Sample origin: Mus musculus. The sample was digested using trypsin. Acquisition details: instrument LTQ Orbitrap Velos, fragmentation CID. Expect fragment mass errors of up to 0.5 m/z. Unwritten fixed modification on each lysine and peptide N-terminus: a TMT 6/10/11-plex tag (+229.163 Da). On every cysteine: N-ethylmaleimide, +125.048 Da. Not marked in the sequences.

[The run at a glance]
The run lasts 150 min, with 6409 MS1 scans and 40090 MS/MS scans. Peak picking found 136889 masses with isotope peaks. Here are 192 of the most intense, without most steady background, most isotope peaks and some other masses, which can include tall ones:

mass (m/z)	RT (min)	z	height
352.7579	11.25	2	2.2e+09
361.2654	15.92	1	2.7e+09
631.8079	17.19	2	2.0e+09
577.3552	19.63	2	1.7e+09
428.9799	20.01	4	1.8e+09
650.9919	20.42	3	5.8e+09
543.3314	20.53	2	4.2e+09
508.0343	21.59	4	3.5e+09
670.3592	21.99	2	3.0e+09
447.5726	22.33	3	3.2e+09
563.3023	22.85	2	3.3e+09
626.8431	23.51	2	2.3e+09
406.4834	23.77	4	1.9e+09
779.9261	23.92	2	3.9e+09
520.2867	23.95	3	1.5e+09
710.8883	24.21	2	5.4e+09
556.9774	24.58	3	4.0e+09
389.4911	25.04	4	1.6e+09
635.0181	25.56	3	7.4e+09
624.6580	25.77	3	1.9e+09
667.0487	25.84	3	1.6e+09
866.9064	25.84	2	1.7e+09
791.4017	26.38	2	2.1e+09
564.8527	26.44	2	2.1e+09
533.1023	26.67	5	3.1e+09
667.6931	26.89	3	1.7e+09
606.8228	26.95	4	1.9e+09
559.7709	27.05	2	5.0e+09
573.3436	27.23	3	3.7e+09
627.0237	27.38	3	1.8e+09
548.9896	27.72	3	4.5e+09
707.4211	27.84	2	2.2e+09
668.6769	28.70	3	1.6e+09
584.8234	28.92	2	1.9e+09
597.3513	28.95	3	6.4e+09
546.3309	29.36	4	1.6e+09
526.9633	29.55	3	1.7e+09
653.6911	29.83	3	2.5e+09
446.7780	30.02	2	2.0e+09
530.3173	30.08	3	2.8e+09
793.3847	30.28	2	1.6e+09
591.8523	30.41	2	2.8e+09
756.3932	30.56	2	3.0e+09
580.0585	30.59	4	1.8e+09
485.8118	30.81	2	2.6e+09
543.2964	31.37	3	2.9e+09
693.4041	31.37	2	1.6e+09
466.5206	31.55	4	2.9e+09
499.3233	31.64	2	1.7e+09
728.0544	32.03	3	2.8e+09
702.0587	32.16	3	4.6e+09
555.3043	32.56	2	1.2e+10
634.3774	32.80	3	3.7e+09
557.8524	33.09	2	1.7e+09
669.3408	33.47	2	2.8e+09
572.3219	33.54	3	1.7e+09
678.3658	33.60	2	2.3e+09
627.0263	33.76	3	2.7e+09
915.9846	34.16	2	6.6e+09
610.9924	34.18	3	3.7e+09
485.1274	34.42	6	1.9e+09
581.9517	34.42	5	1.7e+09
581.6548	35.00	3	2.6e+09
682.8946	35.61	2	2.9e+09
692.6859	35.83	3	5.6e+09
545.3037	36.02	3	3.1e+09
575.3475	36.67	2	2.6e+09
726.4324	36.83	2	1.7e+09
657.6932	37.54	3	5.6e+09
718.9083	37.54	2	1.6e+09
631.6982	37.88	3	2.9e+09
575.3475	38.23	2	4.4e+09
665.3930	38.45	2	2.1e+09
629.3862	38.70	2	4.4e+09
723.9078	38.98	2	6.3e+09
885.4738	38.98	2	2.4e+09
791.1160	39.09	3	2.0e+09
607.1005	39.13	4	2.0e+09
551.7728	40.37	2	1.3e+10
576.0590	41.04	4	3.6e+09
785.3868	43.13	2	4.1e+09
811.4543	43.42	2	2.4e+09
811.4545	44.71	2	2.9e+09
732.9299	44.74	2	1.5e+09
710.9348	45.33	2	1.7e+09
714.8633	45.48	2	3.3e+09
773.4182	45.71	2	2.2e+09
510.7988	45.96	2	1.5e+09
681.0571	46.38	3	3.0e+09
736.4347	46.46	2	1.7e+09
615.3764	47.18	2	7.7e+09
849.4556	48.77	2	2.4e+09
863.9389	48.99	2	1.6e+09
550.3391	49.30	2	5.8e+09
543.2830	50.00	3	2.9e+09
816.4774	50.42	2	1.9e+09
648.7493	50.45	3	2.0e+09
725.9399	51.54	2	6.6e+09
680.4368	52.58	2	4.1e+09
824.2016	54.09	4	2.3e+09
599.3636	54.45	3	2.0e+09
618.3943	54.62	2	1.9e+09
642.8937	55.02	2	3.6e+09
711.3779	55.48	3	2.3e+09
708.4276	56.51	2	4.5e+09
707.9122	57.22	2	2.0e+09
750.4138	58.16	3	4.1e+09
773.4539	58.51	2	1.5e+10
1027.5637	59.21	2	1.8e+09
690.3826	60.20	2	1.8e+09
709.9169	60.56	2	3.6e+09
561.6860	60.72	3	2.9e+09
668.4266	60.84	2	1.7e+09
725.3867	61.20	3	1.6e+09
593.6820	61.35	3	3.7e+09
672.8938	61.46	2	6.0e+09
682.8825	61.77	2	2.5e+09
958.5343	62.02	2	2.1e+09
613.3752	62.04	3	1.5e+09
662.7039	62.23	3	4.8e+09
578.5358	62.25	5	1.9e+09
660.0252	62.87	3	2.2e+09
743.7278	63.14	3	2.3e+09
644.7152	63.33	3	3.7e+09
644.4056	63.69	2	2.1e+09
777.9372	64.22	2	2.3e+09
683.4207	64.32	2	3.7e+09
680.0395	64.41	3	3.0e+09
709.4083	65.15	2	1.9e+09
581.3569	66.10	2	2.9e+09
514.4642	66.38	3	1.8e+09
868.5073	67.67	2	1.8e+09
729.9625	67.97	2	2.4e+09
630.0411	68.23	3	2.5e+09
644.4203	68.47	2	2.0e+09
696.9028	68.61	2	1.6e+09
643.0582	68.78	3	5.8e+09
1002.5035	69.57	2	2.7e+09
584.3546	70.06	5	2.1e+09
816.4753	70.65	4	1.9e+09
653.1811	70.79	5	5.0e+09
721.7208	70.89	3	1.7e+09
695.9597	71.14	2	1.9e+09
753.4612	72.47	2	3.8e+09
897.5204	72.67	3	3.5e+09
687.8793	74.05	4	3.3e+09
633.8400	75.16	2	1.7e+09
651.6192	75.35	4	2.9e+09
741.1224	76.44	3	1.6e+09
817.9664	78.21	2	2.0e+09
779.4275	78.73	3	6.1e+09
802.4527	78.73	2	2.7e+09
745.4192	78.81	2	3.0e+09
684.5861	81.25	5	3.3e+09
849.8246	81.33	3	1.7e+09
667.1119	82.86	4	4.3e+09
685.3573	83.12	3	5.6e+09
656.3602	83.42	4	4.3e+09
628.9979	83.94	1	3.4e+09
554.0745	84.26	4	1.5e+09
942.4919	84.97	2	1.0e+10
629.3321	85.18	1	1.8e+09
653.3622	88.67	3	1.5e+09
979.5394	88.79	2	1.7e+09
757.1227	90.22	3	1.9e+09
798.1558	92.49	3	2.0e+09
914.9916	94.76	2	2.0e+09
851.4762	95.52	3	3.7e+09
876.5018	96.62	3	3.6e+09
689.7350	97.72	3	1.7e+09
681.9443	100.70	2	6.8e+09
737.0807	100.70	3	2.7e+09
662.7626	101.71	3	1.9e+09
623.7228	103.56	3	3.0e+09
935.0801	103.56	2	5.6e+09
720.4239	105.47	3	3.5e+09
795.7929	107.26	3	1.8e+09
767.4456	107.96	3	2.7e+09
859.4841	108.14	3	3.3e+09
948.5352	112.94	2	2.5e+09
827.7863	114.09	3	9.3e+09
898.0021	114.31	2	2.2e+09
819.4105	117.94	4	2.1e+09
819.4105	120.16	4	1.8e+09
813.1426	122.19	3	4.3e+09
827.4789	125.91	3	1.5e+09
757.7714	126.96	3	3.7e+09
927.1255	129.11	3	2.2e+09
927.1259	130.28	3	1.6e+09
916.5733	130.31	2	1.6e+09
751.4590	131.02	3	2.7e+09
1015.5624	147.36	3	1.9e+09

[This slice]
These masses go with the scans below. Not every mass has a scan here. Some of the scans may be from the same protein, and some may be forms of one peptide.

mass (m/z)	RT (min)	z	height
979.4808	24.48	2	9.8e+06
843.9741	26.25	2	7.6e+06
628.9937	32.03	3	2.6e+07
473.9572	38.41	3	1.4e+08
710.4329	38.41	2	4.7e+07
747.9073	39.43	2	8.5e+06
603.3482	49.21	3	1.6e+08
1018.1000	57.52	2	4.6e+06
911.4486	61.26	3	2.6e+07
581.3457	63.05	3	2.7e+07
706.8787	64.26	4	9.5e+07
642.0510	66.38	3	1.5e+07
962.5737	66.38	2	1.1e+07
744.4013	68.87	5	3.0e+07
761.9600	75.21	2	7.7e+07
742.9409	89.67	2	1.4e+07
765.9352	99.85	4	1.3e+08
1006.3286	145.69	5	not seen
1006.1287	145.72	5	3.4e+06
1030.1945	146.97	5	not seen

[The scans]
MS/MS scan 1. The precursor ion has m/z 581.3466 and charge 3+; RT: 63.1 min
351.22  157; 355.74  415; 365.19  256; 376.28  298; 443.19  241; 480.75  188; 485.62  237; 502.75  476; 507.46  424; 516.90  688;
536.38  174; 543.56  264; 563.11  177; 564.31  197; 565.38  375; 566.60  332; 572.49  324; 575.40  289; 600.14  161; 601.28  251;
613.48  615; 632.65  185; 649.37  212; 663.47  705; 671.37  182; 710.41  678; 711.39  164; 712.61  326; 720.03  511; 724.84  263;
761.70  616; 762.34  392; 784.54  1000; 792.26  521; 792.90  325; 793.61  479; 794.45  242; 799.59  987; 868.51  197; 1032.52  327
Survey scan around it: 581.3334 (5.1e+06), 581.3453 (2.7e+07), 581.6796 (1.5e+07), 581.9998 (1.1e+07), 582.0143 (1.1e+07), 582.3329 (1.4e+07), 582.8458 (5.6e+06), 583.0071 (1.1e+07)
Candidates, best first:
- TRLEVGFPPVLER (prob. 99%)
Matched peaks: y(6)^2+ (355.74) | b(4)^2+ (365.19) | b(6)^2+ (443.19) | y(9)^2+ (507.46) | b(7)^2+ (516.90) | b(8)^2+ (565.38) | p-18^3+ (575.40) | y(5) (613.48) | b(10)^2+ (663.47) | y(6) (710.41) | y(6) isotope (711.39) | b(11)^2+ (720.03) | b(12)^2+ (784.54) | b(7) (1032.52)

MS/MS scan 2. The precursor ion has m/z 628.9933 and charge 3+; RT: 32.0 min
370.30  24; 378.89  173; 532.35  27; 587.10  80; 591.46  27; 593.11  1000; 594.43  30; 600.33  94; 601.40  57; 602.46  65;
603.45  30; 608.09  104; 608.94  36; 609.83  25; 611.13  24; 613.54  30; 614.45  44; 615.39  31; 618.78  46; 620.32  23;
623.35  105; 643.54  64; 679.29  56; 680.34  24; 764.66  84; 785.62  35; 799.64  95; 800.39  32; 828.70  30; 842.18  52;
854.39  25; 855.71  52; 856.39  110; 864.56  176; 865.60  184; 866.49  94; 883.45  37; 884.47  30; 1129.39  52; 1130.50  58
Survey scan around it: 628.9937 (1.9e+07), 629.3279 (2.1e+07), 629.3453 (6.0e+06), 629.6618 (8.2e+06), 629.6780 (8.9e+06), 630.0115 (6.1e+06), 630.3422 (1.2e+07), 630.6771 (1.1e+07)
Candidates, best first:
- QSSFFGMDRPSQLR (prob. 99%)
Matched peaks: y(6)^2+ (378.89) | b(3) (532.35) | y(5) (600.33) | p-18^3+ (623.35) | b(9)^2+ (643.54) | b(4) (679.29) | b(4) isotope (680.34) | y(13)^2+ (764.66) | b(12)^2+ (799.64) | b(13)^2+ (856.39) | b(6)-18 (865.60) | b(6)-18 isotope (866.49) | b(6) (883.45) | b(8) (1129.39)

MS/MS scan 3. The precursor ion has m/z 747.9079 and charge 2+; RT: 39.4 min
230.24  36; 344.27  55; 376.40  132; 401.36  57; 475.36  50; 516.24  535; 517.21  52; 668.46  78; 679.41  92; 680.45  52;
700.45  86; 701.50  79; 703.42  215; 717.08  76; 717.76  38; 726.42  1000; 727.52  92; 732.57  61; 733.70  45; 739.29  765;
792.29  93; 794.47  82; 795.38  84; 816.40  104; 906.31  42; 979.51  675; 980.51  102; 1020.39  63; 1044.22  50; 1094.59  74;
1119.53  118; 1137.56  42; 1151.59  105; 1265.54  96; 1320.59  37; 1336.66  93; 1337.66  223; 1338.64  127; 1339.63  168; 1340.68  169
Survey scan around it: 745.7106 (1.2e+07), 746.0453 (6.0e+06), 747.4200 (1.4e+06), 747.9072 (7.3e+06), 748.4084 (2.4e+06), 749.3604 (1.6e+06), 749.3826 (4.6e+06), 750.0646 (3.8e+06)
Candidates, best first:
- NGDYLCVK (prob. 99%)
Matched peaks: b(1) (344.27) | y(1) (376.40) | b(2) (401.36) | y(2) (475.36) | b(3) (516.24) | b(3) isotope (517.21) | b(4) (679.41) | b(4) isotope (680.45) | y(3) (703.42) | p-18^2+ (739.29) | b(5) (792.29) | y(4) (816.40) | y(5) (979.51) | y(5) isotope (980.51) | b(6) (1020.39) | y(6) (1094.59) | b(7) (1119.53) | y(7) (1151.59)

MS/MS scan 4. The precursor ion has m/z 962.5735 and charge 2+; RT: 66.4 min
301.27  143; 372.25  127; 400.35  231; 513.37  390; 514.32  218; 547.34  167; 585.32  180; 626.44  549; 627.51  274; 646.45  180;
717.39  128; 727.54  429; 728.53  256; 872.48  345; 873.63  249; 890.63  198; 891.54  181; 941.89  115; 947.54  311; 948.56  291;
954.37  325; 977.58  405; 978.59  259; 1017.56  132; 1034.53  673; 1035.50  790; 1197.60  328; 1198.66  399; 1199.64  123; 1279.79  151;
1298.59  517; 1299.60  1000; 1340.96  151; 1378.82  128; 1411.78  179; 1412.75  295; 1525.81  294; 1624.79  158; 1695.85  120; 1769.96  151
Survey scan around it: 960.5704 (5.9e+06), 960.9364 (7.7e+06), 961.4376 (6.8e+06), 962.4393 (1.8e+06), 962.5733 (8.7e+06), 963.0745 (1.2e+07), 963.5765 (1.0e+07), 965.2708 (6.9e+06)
Candidates, best first:
- AVLITYGPYAVNGK (prob. 99%)
Matched peaks: b(1) (301.27) | a(2) (372.25) | b(2) (400.35) | b(3) (513.37) | y(3) (547.34) | b(4) (626.44) | b(4) isotope (627.51) | y(4) (646.45) | y(5) (717.39) | b(5) (727.54) | b(5) isotope (728.53) | b(6)-18 (872.48) | b(6)-18 isotope (873.63) | b(6) (890.63) | b(7) (947.54) | p-17^2+ (954.37) | y(7) (977.58) | y(7) isotope (978.59) | y(8)-17 (1017.56) | y(8) (1034.53) | y(9) (1197.60) | y(10) (1298.59) | y(11) (1411.78)

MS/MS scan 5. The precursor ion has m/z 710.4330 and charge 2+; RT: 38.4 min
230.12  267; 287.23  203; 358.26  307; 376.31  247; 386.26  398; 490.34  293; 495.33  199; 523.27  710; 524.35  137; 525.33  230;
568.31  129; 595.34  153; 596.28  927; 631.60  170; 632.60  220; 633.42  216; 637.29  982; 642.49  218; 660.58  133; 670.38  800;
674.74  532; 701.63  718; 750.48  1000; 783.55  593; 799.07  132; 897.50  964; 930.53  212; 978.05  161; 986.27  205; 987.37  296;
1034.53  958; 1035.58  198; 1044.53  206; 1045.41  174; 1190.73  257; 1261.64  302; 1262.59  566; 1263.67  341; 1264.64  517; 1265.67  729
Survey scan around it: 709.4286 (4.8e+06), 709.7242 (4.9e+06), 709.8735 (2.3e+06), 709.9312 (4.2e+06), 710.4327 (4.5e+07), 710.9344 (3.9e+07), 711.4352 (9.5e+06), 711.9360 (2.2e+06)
Candidates, best first:
- GVHFIFNK (prob. 99%)
Matched peaks: b(1) (287.23) | a(2) (358.26) | y(1) (376.31) | b(2) (386.26) | y(2) (490.34) | a(3) (495.33) | b(3) (523.27) | b(3) isotope (524.35) | y(3) (637.29) | b(4) (670.38) | p-18^2+ (701.63) | y(4) (750.48) | b(5) (783.55) | y(5) (897.50) | b(6) (930.53) | y(6) (1034.53) | y(6) isotope (1035.58) | b(7) (1044.53) | b(7) isotope (1045.41)

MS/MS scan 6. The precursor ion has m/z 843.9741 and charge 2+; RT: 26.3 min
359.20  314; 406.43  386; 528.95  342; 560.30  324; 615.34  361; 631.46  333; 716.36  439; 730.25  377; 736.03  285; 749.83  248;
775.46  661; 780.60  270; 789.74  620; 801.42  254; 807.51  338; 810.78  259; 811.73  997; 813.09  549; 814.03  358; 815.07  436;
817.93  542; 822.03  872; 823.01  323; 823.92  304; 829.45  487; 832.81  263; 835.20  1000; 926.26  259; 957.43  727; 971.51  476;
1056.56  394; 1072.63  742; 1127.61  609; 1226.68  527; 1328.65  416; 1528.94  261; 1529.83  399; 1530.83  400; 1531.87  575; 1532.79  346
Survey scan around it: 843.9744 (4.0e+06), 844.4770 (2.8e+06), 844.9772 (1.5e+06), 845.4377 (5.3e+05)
Candidates, best first:
- EQQTLQVAVATGGR (prob. 99%)
Matched peaks: b(1) (359.20) | y(6) (560.30) | b(3) (615.34) | y(7) (631.46) | b(4) (716.36) | y(8) (730.25) | a(5) (801.42) | b(5) (829.45) | p-18^2+ (835.20) | b(6) (957.43) | y(10) (971.51) | b(7) (1056.56) | y(11) (1072.63) | b(8) (1127.61) | b(9) (1226.68) | y(13) (1328.65)

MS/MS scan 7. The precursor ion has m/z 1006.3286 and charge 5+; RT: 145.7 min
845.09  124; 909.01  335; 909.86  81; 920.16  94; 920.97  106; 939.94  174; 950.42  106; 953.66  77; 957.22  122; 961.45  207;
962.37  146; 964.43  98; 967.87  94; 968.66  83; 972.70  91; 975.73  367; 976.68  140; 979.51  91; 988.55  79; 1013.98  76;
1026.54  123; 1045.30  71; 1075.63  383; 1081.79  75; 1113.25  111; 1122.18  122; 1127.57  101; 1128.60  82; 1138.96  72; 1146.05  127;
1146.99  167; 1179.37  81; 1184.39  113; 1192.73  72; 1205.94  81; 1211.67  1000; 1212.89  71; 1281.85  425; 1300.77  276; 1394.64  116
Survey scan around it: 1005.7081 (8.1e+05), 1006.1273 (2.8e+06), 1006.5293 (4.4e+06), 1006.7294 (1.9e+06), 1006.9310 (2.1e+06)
Candidates, best first:
- GYYEQTGVGPLPVVLFNGMPFEKEQLDPDELETITM[Oxidation]HK at M+2 (prob. 50%)
- GYYEQTGVGPLPVVLFNGM[Oxidation]PFEKEQLDPDELETITMHK at M+2 (prob. 20%)
- anything else (prob. 30%)
The peaks do not settle the modification site.
Matched peaks, assuming the first: b(6)-18 (953.66) | y(6) (975.73) | y(6) isotope (976.68) | y(21)^3+ (988.55) | y(22)^3+ (1026.54) | y(23)^3+ (1075.63) | y(24)^3+ (1113.25) | b(8) (1127.57) | b(8) isotope (1128.60) | y(25)^3+ (1146.05) | y(27)^3+ (1211.67) | b(11) (1394.64)

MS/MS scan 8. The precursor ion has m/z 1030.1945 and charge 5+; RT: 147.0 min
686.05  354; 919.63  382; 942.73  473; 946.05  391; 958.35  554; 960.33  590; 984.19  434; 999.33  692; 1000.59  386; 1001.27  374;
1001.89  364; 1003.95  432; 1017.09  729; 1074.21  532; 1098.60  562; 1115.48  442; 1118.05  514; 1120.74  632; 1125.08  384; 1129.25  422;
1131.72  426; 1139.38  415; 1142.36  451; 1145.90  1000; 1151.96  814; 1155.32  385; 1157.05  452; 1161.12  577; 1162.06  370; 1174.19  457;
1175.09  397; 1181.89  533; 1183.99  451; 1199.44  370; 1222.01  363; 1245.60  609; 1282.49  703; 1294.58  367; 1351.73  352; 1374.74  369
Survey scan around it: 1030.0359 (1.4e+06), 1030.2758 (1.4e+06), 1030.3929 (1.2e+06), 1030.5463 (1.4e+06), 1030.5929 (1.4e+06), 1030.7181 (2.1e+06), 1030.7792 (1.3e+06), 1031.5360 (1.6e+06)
Candidates, best first: no confident match

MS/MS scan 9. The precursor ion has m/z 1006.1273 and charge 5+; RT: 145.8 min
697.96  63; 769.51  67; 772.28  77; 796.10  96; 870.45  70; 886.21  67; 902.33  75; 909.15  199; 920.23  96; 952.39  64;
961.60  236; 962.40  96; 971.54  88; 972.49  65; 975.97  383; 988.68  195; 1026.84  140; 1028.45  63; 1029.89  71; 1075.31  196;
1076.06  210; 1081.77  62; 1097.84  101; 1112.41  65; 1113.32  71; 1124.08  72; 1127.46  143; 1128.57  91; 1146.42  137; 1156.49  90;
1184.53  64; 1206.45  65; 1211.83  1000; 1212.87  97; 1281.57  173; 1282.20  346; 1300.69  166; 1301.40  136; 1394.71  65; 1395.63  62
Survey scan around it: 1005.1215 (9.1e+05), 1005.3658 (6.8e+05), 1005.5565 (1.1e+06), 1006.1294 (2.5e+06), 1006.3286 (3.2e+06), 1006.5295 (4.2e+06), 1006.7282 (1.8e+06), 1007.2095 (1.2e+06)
Candidates, best first:
- GYYEQTGVGPLPVVLFNGM[Oxidation]PFEKEQLDPDELETITMHK at M+1 (prob. 35%)
- GYYEQTGVGPLPVVLFNGMPFEKEQLDPDELETITM[Oxidation]HK at M+1 (prob. 25%)
- GYYEQTGVGPLPVVLFN[Deamidated]GM[Oxidation]PFEKEQLDPDELETITMHK (prob. 15%)
- GYYEQTGVGPLPVVLFNGMP[Oxidation]FEKEQLDPDELETITMHK at M+1 (prob. 5%)
- anything else (prob. 20%)
Matched peaks, assuming the first: b(13)^2+ (796.10) | b(5) (870.45) | y(13)^2+ (886.21) | y(19)^3+ (920.23) | b(6) (971.54) | b(6) isotope (972.49) | b(16)^2+ (975.97) | b(7) (1028.45) | y(23)^3+ (1075.31) | b(8) (1127.46) | b(8) isotope (1128.57) | a(9) (1156.49) | b(9) (1184.53) | b(10) (1281.57) | y(30)^3+ (1300.69) | b(11) (1394.71) | b(11) isotope (1395.63)

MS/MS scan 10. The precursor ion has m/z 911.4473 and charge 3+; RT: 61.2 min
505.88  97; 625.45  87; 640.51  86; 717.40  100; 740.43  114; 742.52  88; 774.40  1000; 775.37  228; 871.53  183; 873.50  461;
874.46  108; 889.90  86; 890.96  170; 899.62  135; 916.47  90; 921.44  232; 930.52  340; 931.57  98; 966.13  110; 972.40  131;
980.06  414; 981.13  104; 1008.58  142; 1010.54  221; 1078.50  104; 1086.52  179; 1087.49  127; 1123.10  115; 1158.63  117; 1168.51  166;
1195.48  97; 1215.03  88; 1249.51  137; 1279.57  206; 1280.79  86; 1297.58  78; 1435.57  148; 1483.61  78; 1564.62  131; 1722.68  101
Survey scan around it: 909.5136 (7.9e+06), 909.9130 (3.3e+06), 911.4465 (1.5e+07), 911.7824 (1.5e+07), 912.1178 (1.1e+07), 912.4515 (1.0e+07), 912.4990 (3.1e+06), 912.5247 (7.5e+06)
Candidates, best first:
- ISFYMTNYGEEGTHVGSAAALER (prob. 99%)
Matched peaks: y(10)^2+ (505.88) | b(8)^2+ (625.45) | y(13)-18^2+ (640.51) | y(7) (717.40) | b(4) (740.43) | y(15)^2+ (742.52) | y(8) (774.40) | y(8) isotope (775.37) | b(5) (871.53) | y(9) (873.50) | y(9) isotope (874.46) | b(14)-18^2+ (921.44) | b(14)^2+ (930.52) | b(6) (972.40) | b(15)^2+ (980.06) | b(16)^2+ (1008.58) | y(10) (1010.54) | y(20)^2+ or b(18)-18^2+ (1078.50) | b(7) (1086.52) | b(19)^2+ (1123.10) | b(20)^2+ (1158.63) | y(12) (1168.51) | y(22)^2+ (1195.48) | b(21)^2+ (1215.03) | b(8) (1249.51) | b(22)^2+ or y(13)-18 (1279.57) | y(13) (1297.58) | b(10) (1435.57) | y(15) (1483.61) | b(11) (1564.62) | b(13) (1722.68)

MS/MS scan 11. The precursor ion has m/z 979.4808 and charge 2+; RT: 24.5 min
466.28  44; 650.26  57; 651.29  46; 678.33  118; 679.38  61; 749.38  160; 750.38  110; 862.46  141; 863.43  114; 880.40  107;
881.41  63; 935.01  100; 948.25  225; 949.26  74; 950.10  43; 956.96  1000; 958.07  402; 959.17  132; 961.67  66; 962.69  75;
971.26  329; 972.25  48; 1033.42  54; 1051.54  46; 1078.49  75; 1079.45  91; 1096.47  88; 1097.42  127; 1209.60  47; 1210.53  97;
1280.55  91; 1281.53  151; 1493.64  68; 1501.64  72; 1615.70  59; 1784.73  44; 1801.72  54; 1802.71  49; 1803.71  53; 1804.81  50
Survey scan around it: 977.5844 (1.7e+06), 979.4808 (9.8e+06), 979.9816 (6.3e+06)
Candidates, best first:
- NNGYAIST[Formyl]PTSEQYR (prob. 55%)
- NNGYAIS[Formyl]TPTSEQYR (prob. 30%)
- anything else (prob. 15%)
The peaks do not settle the modification site.
Matched peaks, assuming the first: y(3) (466.28) | a(4) (650.26) | b(4) (678.33) | b(4) isotope (679.38) | b(5) (749.38) | b(6) (862.46) | y(7) (880.40) | y(7) isotope (881.41) | y(9)-17 (1079.45) | y(9) (1096.47) | y(10) (1209.60) | y(11) (1280.55)

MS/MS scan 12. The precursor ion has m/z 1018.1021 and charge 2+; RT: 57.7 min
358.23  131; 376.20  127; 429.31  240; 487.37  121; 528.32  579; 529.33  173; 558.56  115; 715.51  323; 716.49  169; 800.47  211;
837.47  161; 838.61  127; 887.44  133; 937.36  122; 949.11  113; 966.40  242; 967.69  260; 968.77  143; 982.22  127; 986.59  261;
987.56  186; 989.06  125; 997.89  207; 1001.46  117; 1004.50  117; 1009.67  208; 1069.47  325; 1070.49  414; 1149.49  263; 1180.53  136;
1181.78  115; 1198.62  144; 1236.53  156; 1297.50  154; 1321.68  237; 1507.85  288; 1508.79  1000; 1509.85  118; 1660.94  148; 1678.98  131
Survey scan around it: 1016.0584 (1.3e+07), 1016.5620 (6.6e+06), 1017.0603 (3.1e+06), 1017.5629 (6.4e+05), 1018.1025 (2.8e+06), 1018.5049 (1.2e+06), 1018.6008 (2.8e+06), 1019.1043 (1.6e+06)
Candidates, best first:
- QAVPIVEPQEPEIK (prob. 99%)
Matched peaks: b(1) (358.23) | y(1) (376.20) | b(2) (429.31) | b(3) (528.32) | b(3) isotope (529.33) | y(4) (715.51) | y(4) isotope (716.49) | b(6) (837.47) | b(7) (966.40) | y(7) (1069.47) | y(8)-18 (1180.53) | y(8) (1198.62) | y(9) (1297.50) | y(11) (1507.85) | y(13)-17 (1660.94)

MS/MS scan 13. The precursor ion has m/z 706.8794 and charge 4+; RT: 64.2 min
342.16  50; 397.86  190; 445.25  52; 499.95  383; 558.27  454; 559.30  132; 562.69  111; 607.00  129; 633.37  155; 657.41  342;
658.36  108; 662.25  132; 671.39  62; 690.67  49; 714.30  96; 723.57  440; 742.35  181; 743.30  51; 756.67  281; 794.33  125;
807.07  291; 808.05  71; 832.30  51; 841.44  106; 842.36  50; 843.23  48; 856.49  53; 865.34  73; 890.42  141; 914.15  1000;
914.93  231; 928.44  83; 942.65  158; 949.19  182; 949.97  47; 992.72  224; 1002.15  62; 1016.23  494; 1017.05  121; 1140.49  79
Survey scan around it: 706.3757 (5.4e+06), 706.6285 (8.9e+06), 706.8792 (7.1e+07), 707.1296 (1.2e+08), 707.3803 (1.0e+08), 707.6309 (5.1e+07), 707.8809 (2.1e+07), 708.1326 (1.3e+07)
Candidates, best first:
- VCNAVSPDKDVDGFHVINVGR (prob. 99%)
Matched peaks: y(7)^2+ (397.86) | y(4) (445.25) | y(9)^2+ (499.95) | y(5) (558.27) | y(5) isotope (559.30) | y(13)^3+ (562.69) | y(11)^2+ (607.00) | y(15)^3+ (633.37) | y(6) (657.41) | y(6) isotope (658.36) | y(16)^3+ (662.25) | b(3) (671.39) | b(15)^3+ (723.57) | b(4) (742.35) | b(4) isotope (743.30) | b(16)^3+ or y(19)^3+ (756.67) | y(7) or b(17)^3+ (794.33) | b(10)^2+ (807.07) | b(5) (841.44) | b(5) isotope (842.36) | b(11)^2+ (856.49) | b(12)^2+ (914.15) | b(6) (928.44) | b(13)^2+ (942.65) | y(15)^2+ (949.19) | y(16)^2+ (992.72) | b(14)^2+ (1016.23) | b(8) (1140.49)

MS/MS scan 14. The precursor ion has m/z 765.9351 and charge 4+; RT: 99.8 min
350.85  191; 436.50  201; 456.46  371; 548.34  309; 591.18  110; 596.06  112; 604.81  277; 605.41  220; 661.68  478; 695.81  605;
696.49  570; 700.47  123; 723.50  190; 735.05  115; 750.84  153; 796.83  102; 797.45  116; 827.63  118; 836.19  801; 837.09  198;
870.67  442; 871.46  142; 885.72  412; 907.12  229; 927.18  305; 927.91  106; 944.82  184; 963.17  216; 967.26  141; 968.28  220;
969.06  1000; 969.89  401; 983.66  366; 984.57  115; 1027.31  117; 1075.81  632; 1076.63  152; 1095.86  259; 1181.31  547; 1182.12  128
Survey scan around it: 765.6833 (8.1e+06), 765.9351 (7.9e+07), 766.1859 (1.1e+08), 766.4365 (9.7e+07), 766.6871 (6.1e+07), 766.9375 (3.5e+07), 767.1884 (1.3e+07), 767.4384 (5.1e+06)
Candidates, best first:
- LKPNPSLLFSDVYQEMPAQLRR (prob. 99%)
Matched peaks: b(2)^2+ (350.85) | y(7)^2+ (436.50) | b(4)^2+ (456.46) | b(6)^2+ (548.34) | b(7)^2+ (604.81) | b(8)^2+ (661.68) | y(11)^2+ (695.81) | b(2) (700.47) | y(6)-17 (723.50) | b(9)^2+ (735.05) | y(13)^2+ (796.83) | b(11)^2+ (836.19) | y(14)^2+ (870.67) | b(12)^2+ (885.72) | y(21)^3+ (907.12) | y(15)^2+ (927.18) | b(21)^3+ (963.17) | b(13)^2+ (967.26) | y(16)^2+ (983.66) | y(17)^2+ (1027.31) | y(18)^2+ (1075.81) | b(15)^2+ or b(6) (1095.86) | y(20)^2+ (1181.31)

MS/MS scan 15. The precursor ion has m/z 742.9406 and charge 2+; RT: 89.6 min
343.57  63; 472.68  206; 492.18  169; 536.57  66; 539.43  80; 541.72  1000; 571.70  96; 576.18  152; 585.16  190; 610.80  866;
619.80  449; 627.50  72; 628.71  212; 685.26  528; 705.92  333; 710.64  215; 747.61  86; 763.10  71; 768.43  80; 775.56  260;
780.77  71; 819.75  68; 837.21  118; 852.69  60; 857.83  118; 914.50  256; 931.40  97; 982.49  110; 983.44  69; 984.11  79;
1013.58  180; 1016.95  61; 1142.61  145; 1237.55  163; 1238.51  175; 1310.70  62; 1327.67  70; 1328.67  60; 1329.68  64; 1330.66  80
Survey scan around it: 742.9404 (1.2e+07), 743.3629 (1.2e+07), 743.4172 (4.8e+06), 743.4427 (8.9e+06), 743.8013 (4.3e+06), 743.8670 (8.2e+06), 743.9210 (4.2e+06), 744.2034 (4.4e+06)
Candidates, best first:
- LEVGFPPVLER (prob. 99%)
Matched peaks: b(1) (343.57) | b(2) (472.68) | b(3) (571.70) | b(4)-18 (610.80) | b(4) (628.71) | y(6) (710.64) | a(5) (747.61) | b(5) (775.56) | y(7) (857.83) | y(8) (914.50) | y(9) (1013.58) | y(10) (1142.61)

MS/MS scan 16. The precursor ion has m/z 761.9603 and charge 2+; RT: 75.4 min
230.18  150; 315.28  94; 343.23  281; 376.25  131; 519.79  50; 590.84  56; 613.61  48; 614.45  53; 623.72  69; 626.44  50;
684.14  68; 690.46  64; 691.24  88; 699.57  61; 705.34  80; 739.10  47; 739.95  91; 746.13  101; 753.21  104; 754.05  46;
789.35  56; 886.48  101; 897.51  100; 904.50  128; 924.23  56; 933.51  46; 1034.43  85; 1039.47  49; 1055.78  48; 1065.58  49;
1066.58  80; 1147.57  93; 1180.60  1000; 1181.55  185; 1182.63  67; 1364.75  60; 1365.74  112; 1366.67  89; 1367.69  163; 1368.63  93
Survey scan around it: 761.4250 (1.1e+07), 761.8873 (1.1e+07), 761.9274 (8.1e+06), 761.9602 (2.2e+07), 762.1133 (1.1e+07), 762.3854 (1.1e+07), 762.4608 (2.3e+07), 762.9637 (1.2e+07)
Candidates, best first:
- LPSVYNMIK (prob. 99%)
Matched peaks: a(1) (315.28) | b(1) (343.23) | y(1) (376.25) | y(8)^2+ (590.84) | b(4) (626.44) | p-18^2+ (753.21) | b(5) (789.35) | b(6)-17 (886.48) | y(5) (897.51) | b(7) (1034.43) | y(7)-18 (1065.58) | y(7)-17 (1066.58) | b(8) (1147.57) | y(8) (1180.60) | y(8) isotope (1181.55)

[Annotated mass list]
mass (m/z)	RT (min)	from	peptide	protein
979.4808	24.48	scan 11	NNGYAIST[Formyl]PTSEQYR (site uncertain)	Bckdha
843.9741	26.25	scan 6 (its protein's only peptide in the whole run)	EQQTLQVAVATGGR	Hk3 (rests on one peptide)
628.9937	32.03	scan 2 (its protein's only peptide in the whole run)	QSSFFGMDRPSQLR	Pofut1 (rests on one peptide)
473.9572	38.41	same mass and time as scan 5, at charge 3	GVHFIFNK	Cybb
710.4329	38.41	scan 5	GVHFIFNK	Cybb
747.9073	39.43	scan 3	NGDYLCVK	Eif3b
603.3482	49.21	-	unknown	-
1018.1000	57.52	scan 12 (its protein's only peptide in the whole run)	QAVPIVEPQEPEIK	Tcf20 (rests on one peptide)
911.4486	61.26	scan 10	ISFYMTNYGEEGTHVGSAAALER	Bckdha
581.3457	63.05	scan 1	TRLEVGFPPVLER	Coq10b
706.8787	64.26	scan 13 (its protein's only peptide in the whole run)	VCNAVSPDKDVDGFHVINVGR	Mthfd2 (rests on one peptide)
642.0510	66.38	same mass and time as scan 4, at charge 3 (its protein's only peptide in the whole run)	AVLITYGPYAVNGK	Mettl26 (rests on one peptide)
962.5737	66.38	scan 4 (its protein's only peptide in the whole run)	AVLITYGPYAVNGK	Mettl26 (rests on one peptide)
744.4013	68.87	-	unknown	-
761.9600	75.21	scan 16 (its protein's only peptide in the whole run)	LPSVYNMIK	Slc35b3 (rests on one peptide)
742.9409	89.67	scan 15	LEVGFPPVLER	Coq10b
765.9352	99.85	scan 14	LKPNPSLLFSDVYQEMPAQLRR	Bckdha
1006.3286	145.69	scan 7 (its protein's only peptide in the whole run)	GYYEQTGVGPLPVVLFNGMPFEKEQLDPDELETITM[Oxidation]HK at M+2 (only a guess)	Uggt1, if the peptide is right (rests on one peptide)
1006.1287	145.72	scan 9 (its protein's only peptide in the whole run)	GYYEQTGVGPLPVVLFNGM[Oxidation]PFEKEQLDPDELETITMHK at M+1 (only a guess)	Uggt1, if the peptide is right (rests on one peptide)
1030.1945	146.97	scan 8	unknown	-

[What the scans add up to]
- Scans 1 and 15: 2 peptides of Coenzyme Q-binding protein COQ10 homolog B, mitochondrial (Coq10b, Q3THF9). These scans cover residues 125-137 of its 240 residues.
- Scans 10, 11 and 14: 3 peptides of 2-oxoisovalerate dehydrogenase subunit alpha, mitochondrial (Bckdha, P50136). These scans cover residues 125-147, 263-277 and 398-419 of its 442 residues.